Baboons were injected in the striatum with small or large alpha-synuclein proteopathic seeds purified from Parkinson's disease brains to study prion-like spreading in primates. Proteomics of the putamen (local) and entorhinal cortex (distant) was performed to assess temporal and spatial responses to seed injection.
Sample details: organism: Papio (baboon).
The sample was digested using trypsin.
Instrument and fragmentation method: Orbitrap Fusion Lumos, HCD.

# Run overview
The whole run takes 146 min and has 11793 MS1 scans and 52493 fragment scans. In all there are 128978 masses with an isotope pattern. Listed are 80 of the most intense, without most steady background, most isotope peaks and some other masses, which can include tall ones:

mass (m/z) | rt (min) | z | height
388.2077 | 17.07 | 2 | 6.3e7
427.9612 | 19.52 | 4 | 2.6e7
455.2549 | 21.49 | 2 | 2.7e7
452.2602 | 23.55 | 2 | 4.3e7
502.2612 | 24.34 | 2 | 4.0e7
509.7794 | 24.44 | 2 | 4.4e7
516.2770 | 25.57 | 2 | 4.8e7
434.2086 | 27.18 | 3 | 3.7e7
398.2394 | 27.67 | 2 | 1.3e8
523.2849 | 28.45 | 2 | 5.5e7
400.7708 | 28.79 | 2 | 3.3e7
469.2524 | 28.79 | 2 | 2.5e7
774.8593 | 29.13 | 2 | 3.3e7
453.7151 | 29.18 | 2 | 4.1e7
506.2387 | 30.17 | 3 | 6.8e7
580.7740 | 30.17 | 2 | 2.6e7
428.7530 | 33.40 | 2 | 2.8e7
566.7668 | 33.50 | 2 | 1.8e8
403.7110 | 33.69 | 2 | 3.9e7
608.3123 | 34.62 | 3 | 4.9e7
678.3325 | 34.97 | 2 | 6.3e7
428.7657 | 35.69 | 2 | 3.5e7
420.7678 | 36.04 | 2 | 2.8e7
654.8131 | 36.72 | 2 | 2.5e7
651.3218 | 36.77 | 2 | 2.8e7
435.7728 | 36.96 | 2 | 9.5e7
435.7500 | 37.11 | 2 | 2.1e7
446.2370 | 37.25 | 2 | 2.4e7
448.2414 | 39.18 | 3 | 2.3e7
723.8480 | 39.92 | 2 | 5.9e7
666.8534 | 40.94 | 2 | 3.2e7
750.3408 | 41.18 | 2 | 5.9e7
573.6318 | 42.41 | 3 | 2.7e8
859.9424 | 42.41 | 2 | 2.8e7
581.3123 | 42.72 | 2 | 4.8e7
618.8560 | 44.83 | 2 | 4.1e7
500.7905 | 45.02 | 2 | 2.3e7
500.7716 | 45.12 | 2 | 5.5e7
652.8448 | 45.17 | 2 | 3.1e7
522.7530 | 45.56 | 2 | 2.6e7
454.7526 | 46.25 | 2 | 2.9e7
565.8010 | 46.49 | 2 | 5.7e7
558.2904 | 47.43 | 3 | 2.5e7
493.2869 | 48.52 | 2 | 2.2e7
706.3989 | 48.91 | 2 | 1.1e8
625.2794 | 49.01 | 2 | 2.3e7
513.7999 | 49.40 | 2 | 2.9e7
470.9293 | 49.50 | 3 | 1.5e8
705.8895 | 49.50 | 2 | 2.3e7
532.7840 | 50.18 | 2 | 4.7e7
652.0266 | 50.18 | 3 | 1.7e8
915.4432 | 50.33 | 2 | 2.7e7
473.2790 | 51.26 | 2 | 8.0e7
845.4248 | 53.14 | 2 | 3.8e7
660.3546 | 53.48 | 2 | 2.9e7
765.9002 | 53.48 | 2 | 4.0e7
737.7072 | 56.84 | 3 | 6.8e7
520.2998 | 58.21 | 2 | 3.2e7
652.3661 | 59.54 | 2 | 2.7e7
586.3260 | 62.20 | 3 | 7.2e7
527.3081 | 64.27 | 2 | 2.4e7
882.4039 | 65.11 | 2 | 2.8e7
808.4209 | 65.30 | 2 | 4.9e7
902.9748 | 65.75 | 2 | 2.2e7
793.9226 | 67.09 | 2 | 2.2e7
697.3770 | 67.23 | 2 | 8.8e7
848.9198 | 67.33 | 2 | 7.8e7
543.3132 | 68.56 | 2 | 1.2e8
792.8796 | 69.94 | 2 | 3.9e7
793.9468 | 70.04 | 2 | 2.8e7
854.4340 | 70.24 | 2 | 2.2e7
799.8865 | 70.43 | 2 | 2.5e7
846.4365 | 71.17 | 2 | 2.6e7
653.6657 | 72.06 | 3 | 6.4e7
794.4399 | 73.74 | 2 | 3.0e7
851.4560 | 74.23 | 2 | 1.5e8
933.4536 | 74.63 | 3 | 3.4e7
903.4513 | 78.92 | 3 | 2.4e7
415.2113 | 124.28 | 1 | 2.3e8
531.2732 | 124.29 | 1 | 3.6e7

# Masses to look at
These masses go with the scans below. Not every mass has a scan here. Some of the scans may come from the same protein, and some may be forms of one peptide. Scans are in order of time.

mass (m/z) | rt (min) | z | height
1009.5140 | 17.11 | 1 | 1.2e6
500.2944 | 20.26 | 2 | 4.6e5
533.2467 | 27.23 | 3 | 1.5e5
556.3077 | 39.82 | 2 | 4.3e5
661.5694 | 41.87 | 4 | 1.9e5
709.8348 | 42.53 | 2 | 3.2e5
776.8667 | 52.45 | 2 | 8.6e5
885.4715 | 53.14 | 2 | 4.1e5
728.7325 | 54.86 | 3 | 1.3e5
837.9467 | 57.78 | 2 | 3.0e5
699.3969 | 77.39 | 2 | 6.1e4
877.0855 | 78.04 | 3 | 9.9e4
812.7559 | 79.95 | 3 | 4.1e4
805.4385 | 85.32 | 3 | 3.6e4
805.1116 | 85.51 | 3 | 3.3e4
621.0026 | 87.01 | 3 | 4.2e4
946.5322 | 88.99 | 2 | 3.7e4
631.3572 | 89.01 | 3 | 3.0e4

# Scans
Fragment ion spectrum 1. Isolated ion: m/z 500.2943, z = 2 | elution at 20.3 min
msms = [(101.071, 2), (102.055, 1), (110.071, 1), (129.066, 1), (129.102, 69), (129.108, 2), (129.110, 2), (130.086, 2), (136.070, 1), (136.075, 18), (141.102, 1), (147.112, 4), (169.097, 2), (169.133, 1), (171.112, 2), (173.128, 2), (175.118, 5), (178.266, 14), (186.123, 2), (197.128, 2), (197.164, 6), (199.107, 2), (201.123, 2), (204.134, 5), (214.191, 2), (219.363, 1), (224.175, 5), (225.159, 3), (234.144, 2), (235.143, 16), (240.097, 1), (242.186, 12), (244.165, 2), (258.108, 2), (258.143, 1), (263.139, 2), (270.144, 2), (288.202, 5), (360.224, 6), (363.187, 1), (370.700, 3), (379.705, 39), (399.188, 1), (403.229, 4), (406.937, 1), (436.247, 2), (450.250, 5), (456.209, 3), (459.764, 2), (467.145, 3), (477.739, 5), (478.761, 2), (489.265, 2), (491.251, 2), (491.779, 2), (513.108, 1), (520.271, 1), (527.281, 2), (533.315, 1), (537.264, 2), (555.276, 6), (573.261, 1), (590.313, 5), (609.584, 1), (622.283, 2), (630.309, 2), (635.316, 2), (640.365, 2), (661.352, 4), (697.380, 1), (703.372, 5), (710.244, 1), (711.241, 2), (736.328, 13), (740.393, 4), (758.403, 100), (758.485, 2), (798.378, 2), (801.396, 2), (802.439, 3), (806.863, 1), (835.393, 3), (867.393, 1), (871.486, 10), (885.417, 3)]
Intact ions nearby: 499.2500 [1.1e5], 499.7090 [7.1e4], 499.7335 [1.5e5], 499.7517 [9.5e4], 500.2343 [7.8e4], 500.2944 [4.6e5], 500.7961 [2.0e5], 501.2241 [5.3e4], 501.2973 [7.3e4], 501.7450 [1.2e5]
Peptide candidates: {"KLPATEGVGK": "almost certain"}
Protein: WD repeat-containing protein 7 (WDR7, A0A096MRX1, Papio anubis)
Assignments:
y1+ 147.112
y2+ 204.134
y4+ 360.224
y5+ 489.265
y6+ 590.313
y7+ 661.352
y8+ 758.403
y8++ 379.705
y9+ 871.486
y9++ 436.247
b2+ 242.186
b6+ 640.365
b7+ 697.380
y1-H2O+ 129.102
y1-NH3+ 130.086
y2-H2O+ 186.123
y8-H2O+ 740.393
y8-H2O++ 370.700
b2-H2O+ 224.175
b2-NH3+ 225.159
a2+ 214.191
parent-NH3++ 491.779
int(PA-CO) 141.102
int(PA) 169.097
int(PAT) 270.144
int(PATE) 399.188
int(PATEG) 456.209
int(PATEGV) 555.276
immonium E 102.055

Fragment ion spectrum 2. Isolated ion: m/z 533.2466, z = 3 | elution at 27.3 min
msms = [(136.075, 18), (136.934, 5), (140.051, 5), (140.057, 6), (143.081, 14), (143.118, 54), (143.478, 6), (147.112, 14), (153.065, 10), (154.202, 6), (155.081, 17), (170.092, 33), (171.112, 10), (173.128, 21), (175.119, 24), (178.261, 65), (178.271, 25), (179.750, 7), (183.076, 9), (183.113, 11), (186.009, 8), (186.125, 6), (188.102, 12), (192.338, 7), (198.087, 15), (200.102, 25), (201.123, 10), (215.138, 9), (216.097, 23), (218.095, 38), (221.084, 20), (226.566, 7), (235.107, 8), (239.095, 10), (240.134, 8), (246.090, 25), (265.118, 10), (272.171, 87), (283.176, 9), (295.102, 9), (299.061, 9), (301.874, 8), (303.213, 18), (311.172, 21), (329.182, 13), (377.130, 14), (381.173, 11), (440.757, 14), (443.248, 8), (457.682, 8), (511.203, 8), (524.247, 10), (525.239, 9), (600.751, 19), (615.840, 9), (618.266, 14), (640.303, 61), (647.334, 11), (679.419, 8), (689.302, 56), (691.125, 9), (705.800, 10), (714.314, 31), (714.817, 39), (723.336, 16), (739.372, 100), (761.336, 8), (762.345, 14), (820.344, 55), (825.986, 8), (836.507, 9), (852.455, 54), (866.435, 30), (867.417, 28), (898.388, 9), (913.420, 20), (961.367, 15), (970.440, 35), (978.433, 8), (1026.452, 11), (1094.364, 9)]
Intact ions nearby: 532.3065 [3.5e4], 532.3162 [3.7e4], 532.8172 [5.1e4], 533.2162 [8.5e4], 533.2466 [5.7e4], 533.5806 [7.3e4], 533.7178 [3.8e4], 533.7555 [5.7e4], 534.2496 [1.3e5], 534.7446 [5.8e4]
Peptide candidates: {"AVGGIC[Propionamide]QDYDSDKR": "about even"}
Protein: Copine-6 (CPNE6, A0A2I3MXI4, Papio anubis), if the peptide is right
Assignments:
y1+ 175.119
y2+ 303.213
y7+ 898.388
y8+ 1026.452
y9++ 600.751
y12++ 714.314
b2+ 171.112
b9+ 978.433
y12-NH3++ 705.800
a2+ 143.118
immonium Y 136.075
y12++ M+1 714.817

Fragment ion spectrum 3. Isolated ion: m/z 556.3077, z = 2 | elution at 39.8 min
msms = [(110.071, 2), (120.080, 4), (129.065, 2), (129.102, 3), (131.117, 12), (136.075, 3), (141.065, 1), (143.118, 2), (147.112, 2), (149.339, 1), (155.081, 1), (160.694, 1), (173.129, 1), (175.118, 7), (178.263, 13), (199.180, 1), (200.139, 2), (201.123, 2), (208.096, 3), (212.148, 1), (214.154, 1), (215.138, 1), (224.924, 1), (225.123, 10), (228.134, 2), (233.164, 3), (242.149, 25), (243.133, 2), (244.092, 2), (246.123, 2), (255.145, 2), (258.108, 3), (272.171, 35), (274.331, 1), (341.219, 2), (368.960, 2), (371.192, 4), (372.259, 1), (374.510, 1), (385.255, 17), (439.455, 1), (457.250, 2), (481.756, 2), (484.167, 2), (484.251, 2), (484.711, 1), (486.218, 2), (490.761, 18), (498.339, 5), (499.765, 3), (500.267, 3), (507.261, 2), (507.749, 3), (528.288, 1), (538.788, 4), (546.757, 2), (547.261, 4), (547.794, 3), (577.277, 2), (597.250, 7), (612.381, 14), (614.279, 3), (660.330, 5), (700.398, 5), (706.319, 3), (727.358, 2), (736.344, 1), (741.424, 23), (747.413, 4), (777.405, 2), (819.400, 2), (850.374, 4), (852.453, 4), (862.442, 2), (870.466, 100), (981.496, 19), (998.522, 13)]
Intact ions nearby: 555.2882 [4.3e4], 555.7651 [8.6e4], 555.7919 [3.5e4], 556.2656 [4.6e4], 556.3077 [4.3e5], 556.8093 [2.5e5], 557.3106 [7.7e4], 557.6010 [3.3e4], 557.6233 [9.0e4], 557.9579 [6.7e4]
Peptide candidates: {"IQEENIIPR": "almost certain"}
Protein: Leucine-rich PPR motif-containing protein, mitochondrial (LRPPRC, A0A096N260, Papio anubis)
Assignments:
y1+ 175.118
y2+ 272.171
y3+ 385.255
y4+ 498.339
y5+ 612.381
y6+ 741.424
y7+ 870.466
y8+ 998.522
y8++ 499.765
b2+ 242.149
b3+ 371.192
b5+ 614.279
b6+ 727.358
y2-NH3+ 255.145
y7-H2O+ 852.453
y8-NH3+ 981.496
y8-H2O++ 490.761
b2-NH3+ 225.123
b5-NH3+ 597.250
a2+ 214.154
parent-NH3++ 547.794
int(NI-CO) 200.139
int(NI) 228.134
int(EN) 244.092
int(QE) 258.108
int(NII) 341.219
int(EENI) 486.218
y8++ M+1 500.267

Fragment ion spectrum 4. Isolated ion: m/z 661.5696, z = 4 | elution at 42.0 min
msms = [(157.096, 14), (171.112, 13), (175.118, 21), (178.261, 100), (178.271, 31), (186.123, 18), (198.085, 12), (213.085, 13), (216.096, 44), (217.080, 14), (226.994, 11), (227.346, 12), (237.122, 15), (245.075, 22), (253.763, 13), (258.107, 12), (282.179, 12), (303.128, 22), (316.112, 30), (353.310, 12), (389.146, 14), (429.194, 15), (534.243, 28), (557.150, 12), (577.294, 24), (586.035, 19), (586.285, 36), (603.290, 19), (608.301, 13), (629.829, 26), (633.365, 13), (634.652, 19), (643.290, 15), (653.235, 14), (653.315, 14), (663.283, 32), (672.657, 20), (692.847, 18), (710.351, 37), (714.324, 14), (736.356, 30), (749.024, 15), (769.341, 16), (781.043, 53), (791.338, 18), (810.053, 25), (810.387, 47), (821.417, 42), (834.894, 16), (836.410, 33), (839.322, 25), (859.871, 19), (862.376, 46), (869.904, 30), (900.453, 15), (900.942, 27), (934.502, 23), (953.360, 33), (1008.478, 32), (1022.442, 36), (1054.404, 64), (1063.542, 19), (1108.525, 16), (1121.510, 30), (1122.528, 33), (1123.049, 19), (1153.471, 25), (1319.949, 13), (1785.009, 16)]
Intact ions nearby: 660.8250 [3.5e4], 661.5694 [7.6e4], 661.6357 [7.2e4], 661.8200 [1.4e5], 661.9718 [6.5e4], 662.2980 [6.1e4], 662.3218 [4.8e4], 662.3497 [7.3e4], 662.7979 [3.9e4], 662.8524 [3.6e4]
Peptide candidates: {"TNSPDLDTQSLSHSSGTDRDLLQR": "highly likely"}
Protein: Actin binding LIM protein family member 2 (ABLIM2, A0A2I3M5U4, Papio anubis)
Assignments:
y1+ 175.118
y12++ 692.847
y13++ 736.356
y15++ 836.410
y16++ 900.453
y18++ 1008.478
y18+++ 672.657
y19+++ 710.351
y20++ 1122.528
y21++++ 586.035
y22+++ 810.053
b2+ 216.096
b3+ 303.128
b22+++ 781.043
b2-H2O+ 198.085
y21++++ M+1 586.285
y22+++ M+1 810.387

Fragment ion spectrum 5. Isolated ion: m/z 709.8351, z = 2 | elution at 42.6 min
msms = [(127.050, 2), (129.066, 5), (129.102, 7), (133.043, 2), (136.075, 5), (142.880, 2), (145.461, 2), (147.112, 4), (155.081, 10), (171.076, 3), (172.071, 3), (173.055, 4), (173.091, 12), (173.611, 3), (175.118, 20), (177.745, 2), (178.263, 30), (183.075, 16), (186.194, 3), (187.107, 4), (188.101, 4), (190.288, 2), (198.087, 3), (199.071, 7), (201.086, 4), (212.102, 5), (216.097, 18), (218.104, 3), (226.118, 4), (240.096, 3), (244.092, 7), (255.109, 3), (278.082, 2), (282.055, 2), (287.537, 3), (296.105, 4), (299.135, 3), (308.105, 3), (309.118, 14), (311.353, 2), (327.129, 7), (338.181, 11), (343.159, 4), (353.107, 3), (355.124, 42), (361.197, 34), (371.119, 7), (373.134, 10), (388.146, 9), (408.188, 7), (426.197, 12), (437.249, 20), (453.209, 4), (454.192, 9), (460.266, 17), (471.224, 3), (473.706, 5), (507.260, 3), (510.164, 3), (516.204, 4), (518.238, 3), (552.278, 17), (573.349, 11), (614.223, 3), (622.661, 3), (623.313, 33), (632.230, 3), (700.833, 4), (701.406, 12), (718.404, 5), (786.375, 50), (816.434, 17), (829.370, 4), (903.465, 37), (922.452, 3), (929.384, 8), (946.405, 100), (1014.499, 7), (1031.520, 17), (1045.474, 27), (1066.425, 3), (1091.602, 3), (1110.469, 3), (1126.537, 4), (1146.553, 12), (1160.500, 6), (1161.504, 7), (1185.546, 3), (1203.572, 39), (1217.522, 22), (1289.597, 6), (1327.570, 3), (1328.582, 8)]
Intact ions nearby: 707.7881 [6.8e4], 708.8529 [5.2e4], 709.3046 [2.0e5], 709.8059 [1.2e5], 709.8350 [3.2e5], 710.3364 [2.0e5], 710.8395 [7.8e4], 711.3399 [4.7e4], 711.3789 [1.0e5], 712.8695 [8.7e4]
Peptide candidates: {"TNGDQSDQLVWR": "almost certain"}
Protein: Copine-6 (CPNE6, A0A2I3MXI4, Papio anubis)
Assignments:
y1+ 175.118
y2+ 361.197
y3+ 460.266
y4+ 573.349
y5+ 701.406
y6+ 816.434
y7+ 903.465
y8+ 1031.520
y9+ 1146.553
y10+ 1203.572
b2+ 216.097
b4+ 388.146
b5+ 516.204
y8-NH3+ 1014.499
y8-H2O++ 507.260
b2-H2O+ 198.087
b2-NH3+ 199.071
b3-H2O+ 255.109
b4-NH3+ 371.119
a2+ 188.101
parent-H2O++ 700.833
Apparently also in the isolation window: EAGDVC[Carbamidomethyl]YADVYR, charge 2, m/z 709.30; its peaks: b2+ 201.086, y2+ 338.181, b4+ 373.134, y3+ 437.249, y4+ 552.278, y5+ 623.313, b6+ 632.230, y6+ 786.375, y7+ 946.405, y8+ 1045.474, y9+ 1160.500, y10+ 1217.522

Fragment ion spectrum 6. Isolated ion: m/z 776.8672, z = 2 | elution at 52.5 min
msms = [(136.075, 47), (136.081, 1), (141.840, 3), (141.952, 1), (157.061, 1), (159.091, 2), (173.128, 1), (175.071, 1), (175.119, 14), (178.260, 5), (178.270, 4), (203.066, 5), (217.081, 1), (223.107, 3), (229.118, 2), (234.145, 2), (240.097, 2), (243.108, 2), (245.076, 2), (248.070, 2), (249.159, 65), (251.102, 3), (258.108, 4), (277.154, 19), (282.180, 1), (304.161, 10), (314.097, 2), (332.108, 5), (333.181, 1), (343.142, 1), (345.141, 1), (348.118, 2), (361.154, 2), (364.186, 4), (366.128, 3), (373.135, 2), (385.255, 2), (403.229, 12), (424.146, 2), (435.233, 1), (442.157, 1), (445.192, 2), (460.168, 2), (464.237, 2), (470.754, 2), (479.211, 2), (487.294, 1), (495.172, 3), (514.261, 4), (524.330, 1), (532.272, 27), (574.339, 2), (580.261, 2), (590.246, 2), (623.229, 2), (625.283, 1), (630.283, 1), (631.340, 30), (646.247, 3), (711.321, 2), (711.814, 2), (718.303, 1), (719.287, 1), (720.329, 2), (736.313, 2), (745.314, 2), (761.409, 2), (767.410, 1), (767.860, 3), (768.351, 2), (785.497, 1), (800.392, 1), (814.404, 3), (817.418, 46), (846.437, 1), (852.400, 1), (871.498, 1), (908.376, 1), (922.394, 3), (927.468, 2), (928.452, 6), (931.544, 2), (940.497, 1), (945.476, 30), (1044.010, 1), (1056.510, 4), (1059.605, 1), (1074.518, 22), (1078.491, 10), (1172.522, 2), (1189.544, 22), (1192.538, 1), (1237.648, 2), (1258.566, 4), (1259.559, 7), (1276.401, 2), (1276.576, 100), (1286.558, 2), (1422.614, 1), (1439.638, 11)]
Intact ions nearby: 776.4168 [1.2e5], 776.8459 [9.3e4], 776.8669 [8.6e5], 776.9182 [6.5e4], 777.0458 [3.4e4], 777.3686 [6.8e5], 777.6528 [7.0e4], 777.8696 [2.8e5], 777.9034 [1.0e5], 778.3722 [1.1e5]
Peptide candidates: {"LYSDEQWVEVER": "almost certain"}
Protein: Copine-6 (CPNE6, A0A2I3MXI4, Papio anubis)
Assignments:
y1+ 175.119
y2+ 304.161
y3+ 403.229
y4+ 532.272
y5+ 631.340
y6+ 817.418
y7+ 945.476
y8+ 1074.518
y9+ 1189.544
y10+ 1276.576
y11+ 1439.638
y11++ 720.329
b2+ 277.154
b3+ 364.186
b4+ 479.211
b6+ 736.313
b7+ 922.394
y4-H2O+ 514.261
y6-NH3+ 800.392
y7-H2O+ 927.468
y7-NH3+ 928.452
y7-H2O++ 464.237
y8-H2O+ 1056.510
y9-NH3+ 1172.522
y10-H2O+ 1258.566
y10-NH3+ 1259.559
y10-NH3++ 630.283
y11-NH3+ 1422.614
y11-H2O++ 711.321
y11-NH3++ 711.814
b5-H2O+ 590.246
b6-H2O+ 718.303
b6-NH3+ 719.287
a2+ 249.159
parent-H2O++ 767.860
parent-NH3++ 768.351
int(SD-CO) 175.071
int(SD) 203.066
int(DE-CO) 217.081
int(YS-CO) 223.107
int(VE) 229.118
int(EQ-H2O) 240.097
int(DE) 245.076
int(YS) 251.102
int(EQ) 258.108
int(SDE-H2O) 314.097
int(SDE) 332.108
int(YSD-H2O) 348.118
int(YSD) 366.128
int(DEQ) 373.135
int(SDEQ) 460.168
int(YSDE) 495.172
immonium Y 136.075
immonium W 159.091
Apparently also in the isolation window: C[Carbamidomethyl]SLNPEWNETFR, charge 2, m/z 776.85; its peaks: b2+ 248.070, b3+ 361.154, y6+ 852.400, y8+ 1078.491, y9+ 1192.538

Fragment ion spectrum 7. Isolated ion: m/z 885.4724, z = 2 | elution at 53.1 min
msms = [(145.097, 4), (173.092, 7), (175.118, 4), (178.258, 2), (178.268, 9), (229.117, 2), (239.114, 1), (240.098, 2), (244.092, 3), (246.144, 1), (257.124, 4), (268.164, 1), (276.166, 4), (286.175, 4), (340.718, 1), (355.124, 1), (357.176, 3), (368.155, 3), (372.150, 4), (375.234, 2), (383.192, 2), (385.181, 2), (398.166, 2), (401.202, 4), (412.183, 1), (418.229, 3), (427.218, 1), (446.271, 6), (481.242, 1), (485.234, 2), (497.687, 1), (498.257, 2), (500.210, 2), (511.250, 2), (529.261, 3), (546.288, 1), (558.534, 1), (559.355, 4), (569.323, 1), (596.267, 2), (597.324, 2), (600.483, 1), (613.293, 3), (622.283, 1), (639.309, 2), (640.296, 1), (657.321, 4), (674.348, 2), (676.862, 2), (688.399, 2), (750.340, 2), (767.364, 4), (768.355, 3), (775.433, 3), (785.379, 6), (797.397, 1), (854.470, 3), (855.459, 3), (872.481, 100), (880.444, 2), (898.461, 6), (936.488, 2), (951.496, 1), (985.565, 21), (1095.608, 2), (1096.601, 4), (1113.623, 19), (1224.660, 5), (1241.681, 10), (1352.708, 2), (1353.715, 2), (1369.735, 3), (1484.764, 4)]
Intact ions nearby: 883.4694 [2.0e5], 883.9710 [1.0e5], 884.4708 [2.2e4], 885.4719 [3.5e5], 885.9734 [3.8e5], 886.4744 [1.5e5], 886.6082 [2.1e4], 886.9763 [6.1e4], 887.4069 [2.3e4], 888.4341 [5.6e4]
Peptide candidates: {"TALDQQQIPSEIAVTR": "almost certain"}
Protein: Leucine-rich PPR motif-containing protein, mitochondrial (LRPPRC, A0A096N260, Papio anubis)
Assignments:
y1+ 175.118
y2+ 276.166
y3+ 375.234
y4+ 446.271
y5+ 559.355
y6+ 688.399
y7+ 775.433
y8+ 872.481
y9+ 985.565
y10+ 1113.623
y11+ 1241.681
y12+ 1369.735
y13+ 1484.764
b2+ 173.092
b3+ 286.175
b4+ 401.202
b5+ 529.261
b6+ 657.321
b7+ 785.379
b8+ 898.461
y8-H2O+ 854.470
y8-NH3+ 855.459
y10-H2O+ 1095.608
y10-NH3+ 1096.601
y11-NH3+ 1224.660
y12-NH3+ 1352.708
y12-NH3++ 676.862
b3-H2O+ 268.164
b4-H2O+ 383.192
b5-H2O+ 511.250
b6-H2O+ 639.309
b6-NH3+ 640.296
b7-H2O+ 767.364
b7-NH3+ 768.355
b8-H2O+ 880.444
a2+ 145.097
int(LD) 229.117
int(DQ) 244.092
int(QQ) 257.124
int(LDQ) 357.176
int(DQQ) 372.150
int(QQQ) 385.181
int(IPSE) 427.218
int(LDQQ) 485.234
int(PSEIA) 498.257
int(DQQQ) 500.210
int(PSEIAV) 597.324
y12-NH3+ M+1 1353.715

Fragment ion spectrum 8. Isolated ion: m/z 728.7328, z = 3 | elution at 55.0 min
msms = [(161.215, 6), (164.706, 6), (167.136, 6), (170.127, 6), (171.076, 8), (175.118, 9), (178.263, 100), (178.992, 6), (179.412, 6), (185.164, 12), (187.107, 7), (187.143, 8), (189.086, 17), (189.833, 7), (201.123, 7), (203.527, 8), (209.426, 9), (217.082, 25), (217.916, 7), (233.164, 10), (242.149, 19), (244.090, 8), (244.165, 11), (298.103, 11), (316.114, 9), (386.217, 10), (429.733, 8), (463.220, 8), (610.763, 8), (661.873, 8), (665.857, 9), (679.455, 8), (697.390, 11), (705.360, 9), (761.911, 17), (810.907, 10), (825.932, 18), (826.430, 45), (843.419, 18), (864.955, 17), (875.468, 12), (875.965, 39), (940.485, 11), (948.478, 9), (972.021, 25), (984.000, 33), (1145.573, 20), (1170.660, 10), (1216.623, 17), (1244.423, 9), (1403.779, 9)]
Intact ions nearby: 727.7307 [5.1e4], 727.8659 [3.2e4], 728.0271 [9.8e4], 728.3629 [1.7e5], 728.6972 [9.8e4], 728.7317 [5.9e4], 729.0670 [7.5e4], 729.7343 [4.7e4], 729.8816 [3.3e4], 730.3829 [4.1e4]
Peptide candidates: {"LQTLATNLLASEASDKGNLPK": "highly likely"}
Protein: WD repeat-containing protein 7 (WDR7, A0A096MRX1, Papio anubis)
Assignments:
y2+ 244.165
y7++ 386.217
y8++ 429.733
y11+ 1145.573
y12+ 1216.623
y17++ 864.955
y19++ 972.021
b2+ 242.149

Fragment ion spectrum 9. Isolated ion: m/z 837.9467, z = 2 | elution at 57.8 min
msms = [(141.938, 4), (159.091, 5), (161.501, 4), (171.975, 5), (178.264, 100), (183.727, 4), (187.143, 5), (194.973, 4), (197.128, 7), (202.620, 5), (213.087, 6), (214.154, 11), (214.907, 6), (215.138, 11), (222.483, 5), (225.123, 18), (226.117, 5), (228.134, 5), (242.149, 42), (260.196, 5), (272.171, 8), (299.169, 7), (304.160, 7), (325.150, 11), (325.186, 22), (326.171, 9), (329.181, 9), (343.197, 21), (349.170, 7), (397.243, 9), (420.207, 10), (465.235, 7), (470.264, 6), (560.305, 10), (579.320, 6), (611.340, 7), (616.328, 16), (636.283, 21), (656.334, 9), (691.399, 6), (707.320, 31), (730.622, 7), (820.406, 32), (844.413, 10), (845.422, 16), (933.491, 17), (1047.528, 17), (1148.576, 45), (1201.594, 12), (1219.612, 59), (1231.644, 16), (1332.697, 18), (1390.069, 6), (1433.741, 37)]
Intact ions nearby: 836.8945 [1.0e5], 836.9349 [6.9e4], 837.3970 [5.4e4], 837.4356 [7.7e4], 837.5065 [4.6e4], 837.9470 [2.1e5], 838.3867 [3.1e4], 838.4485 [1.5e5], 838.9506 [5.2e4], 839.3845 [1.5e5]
Against scan 8, the neutral mass is about 509.30 Da lighter. The peaks in common include that scan's b2+. Moved by the same mass: that scan's y11+ to 636.283 (y6+ here), y12+ to 707.320 (y7+ here).
Peptide candidates: {"LQTLATNLLASEASDK": "almost certain"}
Protein: WD repeat-containing protein 7 (WDR7, A0A096MRX1, Papio anubis)
Assignments:
y3+ 349.170
y4+ 420.207
y6+ 636.283
y7+ 707.320
y8+ 820.406
y9+ 933.491
y10+ 1047.528
y11+ 1148.576
y12+ 1219.612
y13+ 1332.697
y14+ 1433.741
b2+ 242.149
b3+ 343.197
y12-H2O+ 1201.594
b2-NH3+ 225.123
b3-H2O+ 325.186
b3-NH3+ 326.171
b6-NH3+ 611.340
a2+ 214.154
int(TL-CO) 187.143
int(TL-H2O) 197.128
int(TL) 215.138
int(NL) 228.134
int(TNL) 329.181

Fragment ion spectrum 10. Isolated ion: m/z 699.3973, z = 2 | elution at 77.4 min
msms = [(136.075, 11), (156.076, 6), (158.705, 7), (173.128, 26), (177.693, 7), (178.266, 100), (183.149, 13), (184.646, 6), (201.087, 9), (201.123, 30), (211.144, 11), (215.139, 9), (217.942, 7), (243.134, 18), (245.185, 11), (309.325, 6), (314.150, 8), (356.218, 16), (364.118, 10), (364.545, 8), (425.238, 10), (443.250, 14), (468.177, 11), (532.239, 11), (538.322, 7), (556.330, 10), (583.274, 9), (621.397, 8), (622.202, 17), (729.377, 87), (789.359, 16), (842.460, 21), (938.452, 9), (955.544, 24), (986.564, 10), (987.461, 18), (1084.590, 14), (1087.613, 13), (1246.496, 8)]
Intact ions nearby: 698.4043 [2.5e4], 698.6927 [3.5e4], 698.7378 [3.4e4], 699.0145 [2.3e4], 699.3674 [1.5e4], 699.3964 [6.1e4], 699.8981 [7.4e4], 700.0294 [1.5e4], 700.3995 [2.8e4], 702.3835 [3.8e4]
Peptide candidates: {"SLLELIPELNEK": "highly likely"}
Protein: Leucine-rich PPR motif-containing protein, mitochondrial (LRPPRC, A0A096N260, Papio anubis)
Assignments:
y6+ 729.377
y7+ 842.460
y8+ 955.544
y9+ 1084.590
b2+ 201.123
b4+ 443.250
b5+ 556.330
b4-H2O+ 425.238
b5-H2O+ 538.322
a2+ 173.128
int(LLE) 356.218
int(PELNE) 583.274

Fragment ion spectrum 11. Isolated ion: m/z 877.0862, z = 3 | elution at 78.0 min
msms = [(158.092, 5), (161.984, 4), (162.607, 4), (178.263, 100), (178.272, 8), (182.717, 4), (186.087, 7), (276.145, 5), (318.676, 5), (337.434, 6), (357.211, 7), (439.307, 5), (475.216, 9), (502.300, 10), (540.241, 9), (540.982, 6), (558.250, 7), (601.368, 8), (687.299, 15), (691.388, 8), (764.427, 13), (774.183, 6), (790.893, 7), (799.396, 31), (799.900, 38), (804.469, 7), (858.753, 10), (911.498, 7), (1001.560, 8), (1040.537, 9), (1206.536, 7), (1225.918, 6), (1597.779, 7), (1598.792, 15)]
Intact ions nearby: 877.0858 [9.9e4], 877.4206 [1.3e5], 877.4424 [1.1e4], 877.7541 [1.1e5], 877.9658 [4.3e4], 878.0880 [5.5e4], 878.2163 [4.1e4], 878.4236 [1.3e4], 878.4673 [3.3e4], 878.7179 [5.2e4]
Peptide candidates: {"NAGESVPFTEPPESFEFYVQQVK": "highly likely"}
Protein: Leucine-rich PPR motif-containing protein, mitochondrial (LRPPRC, A0A096N260, Papio anubis)
Assignments:
y4+ 502.300
y5+ 601.368
y6+ 764.427
y7+ 911.498
y8+ 1040.537
y13+ 1597.779
y13++ 799.396
b2+ 186.087
b6+ 558.250
y3-NH3+ 357.211
b6-H2O+ 540.241
a2+ 158.092
int(PFTE) 475.216
int(PPESFE) 687.299
y13++ M+1 799.900

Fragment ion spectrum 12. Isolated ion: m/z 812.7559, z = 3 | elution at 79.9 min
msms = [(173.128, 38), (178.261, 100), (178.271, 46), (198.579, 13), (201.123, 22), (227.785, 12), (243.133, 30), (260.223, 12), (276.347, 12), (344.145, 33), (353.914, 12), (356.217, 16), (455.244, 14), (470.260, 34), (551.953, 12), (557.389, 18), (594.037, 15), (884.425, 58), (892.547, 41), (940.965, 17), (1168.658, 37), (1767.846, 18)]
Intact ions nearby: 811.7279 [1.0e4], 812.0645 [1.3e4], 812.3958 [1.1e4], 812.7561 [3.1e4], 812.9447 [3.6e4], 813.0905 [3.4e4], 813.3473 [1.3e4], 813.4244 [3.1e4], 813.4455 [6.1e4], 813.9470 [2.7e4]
Peptide candidates: {"SLLELIPELNEKEEAYSSLMK": "about even"}
Protein: Leucine-rich PPR motif-containing protein, mitochondrial (LRPPRC, A0A096N260, Papio anubis), if the peptide is right
Assignments:
y15+ 1767.846
y15++ 884.425
y16++ 940.965
b2+ 201.123
a2+ 173.128
int(LLE) 356.217

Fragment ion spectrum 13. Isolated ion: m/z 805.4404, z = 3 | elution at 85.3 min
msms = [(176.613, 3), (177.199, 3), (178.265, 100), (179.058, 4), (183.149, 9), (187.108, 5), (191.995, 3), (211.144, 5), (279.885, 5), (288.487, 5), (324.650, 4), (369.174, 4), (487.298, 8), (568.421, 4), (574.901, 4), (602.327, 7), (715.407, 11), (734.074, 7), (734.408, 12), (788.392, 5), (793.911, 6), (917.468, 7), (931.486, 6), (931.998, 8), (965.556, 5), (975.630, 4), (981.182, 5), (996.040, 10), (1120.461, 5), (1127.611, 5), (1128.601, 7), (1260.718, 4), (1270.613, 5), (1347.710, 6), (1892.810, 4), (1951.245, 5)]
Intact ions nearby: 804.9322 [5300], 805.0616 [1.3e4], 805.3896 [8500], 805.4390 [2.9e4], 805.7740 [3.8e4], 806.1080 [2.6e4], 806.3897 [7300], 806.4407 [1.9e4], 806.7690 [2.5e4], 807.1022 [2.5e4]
Peptide candidates: {"DVPIKDSTVLSFFHILN[Deamidated]GAALR": "highly likely"}
Protein: Leucine-rich PPR motif-containing protein, mitochondrial (LRPPRC, A0A096N260, Papio anubis)
Assignments:
y5+ 487.298
y6+ 602.327
y7+ 715.407
y9+ 965.556
y17++ 931.486
y20+++ 734.074
b14++ 793.911
a2+ 187.108
y20+++ M+1 734.408

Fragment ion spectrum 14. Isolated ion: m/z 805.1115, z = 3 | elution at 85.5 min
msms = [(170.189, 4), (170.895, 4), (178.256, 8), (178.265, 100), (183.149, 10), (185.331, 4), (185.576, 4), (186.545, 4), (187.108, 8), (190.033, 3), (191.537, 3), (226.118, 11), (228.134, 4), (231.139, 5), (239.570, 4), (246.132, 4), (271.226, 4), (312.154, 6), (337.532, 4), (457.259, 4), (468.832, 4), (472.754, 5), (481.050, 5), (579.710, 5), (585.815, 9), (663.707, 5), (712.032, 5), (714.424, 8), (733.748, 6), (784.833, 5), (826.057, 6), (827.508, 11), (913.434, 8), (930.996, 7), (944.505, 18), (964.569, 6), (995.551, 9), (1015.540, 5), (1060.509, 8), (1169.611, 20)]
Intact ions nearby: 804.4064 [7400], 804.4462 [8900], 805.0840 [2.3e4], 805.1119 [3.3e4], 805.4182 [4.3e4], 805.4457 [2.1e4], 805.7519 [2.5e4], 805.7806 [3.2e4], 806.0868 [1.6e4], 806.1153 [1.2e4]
Relative to scan 13, the neutral mass is about 0.99 Da lighter. Shifted by that mass, divided by the ion's charge: scan 13's y7+ to 714.424, y9+ to 964.569, y17++ to 930.996, y20+++ to 733.748.
Peptide candidates: {"DVPIKDSTVLSFFHILNGAALR": "about even"}
Protein: Leucine-rich PPR motif-containing protein, mitochondrial (LRPPRC, A0A096N260, Papio anubis), if the peptide is right
Assignments:
y7+ 714.424
y8+ 827.508
y9+ 964.569
y17++ 930.996
y20+++ 733.748
b3+ 312.154
a2+ 187.108
Apparently also in the isolation window: VQEIWQEFLAPGAPSAINLDSK, charge 3, m/z 805.08; its peaks: b2+ 228.134, b7+ 913.434, y9+ 944.505, y10+ 1015.540, b8+ 1060.509, y12+ 1169.611

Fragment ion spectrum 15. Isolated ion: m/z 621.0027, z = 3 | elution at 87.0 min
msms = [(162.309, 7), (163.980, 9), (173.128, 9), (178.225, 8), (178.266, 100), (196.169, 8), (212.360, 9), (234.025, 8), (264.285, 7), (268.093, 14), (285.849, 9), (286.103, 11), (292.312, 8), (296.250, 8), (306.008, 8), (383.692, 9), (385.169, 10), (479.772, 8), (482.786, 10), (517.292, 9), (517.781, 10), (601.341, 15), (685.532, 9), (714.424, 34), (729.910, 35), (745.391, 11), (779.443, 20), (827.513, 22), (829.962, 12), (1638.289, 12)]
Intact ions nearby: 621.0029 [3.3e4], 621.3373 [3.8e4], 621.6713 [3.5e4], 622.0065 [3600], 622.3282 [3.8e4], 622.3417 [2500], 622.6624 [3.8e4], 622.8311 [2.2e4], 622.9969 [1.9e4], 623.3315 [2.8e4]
Peptide candidates: {"DSTVLSFFHILNGAALR": "highly likely"}
Protein: Leucine-rich PPR motif-containing protein, mitochondrial (LRPPRC, A0A096N260, Papio anubis)
Assignments:
y6+ 601.341
y7+ 714.424
y8+ 827.513
y9++ 482.786
y13++ 729.910
y14++ 779.443
y15++ 829.962
b3-H2O+ 286.103
b4-H2O+ 385.169

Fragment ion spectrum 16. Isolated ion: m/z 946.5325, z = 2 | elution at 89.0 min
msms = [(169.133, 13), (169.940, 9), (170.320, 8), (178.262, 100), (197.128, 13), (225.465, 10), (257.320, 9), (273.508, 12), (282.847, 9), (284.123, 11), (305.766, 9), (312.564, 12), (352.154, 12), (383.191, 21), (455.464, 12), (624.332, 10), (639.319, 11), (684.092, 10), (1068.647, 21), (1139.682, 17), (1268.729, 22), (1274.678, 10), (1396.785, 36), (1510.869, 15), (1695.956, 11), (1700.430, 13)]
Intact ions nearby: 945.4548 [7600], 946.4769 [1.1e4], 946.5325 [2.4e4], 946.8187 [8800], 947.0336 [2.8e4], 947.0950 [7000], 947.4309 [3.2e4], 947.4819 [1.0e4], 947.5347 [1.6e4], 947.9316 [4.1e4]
Peptide candidates: {"VPADLGAEAGLQQLLGALR": "highly likely"}
Protein: Sepiapterin reductase (SPR, A0A8I5NN64, Papio anubis)
Assignments:
y10+ 1068.647
y11+ 1139.682
y12+ 1268.729
y14+ 1396.785
b2+ 197.128
b4+ 383.191
b7+ 624.332
a2+ 169.133
int(PAD) 284.123

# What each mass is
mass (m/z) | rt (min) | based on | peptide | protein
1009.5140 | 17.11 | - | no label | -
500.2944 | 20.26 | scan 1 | KLPATEGVGK | WDR7
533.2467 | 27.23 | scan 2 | AVGGIC[Propionamide]QDYDSDKR (only a guess) | CPNE6, if the peptide is right
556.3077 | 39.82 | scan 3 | IQEENIIPR | LRPPRC
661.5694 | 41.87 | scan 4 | TNSPDLDTQSLSHSSGTDRDLLQR | ABLIM2
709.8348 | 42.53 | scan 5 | TNGDQSDQLVWR | CPNE6
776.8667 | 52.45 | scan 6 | LYSDEQWVEVER | CPNE6
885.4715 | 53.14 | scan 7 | TALDQQQIPSEIAVTR | LRPPRC
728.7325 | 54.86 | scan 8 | LQTLATNLLASEASDKGNLPK | WDR7
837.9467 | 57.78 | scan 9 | LQTLATNLLASEASDK | WDR7
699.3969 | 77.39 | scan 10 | SLLELIPELNEK | LRPPRC
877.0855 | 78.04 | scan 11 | NAGESVPFTEPPESFEFYVQQVK | LRPPRC
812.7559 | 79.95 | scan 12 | SLLELIPELNEKEEAYSSLMK (uncertain) | LRPPRC, if the peptide is right
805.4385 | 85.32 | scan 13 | DVPIKDSTVLSFFHILN[Deamidated]GAALR | LRPPRC
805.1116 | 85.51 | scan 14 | DVPIKDSTVLSFFHILNGAALR (uncertain) | LRPPRC, if the peptide is right
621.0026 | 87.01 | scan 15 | DSTVLSFFHILNGAALR | LRPPRC
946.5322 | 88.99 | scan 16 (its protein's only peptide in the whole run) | VPADLGAEAGLQQLLGALR | SPR (rests on one peptide)
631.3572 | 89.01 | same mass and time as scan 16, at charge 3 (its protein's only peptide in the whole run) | VPADLGAEAGLQQLLGALR | SPR (rests on one peptide)

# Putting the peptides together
- Scans 1, 8 and 9: 3 peptides of WD repeat-containing protein 7 (WDR7, A0A096MRX1, Papio anubis). These scans cover residues 648-668 and 868-877 of its 1490 residues.
- Scans 3, 7, 10, 11, 13 and 15: 6 peptides of Leucine-rich PPR motif-containing protein, mitochondrial (LRPPRC, A0A096N260, Papio anubis). These scans cover residues 842-863, 1045-1053, 1196-1211, 1373-1384 and 1432-1454 of its 1461 residues. Scans 12 and 14 may belong here too.
- Scans 5 and 6: 2 peptides of Copine-6 (CPNE6, A0A2I3MXI4, Papio anubis). These scans cover residues 103-114 and 236-247 of its 612 residues. Scan 2 may belong here too.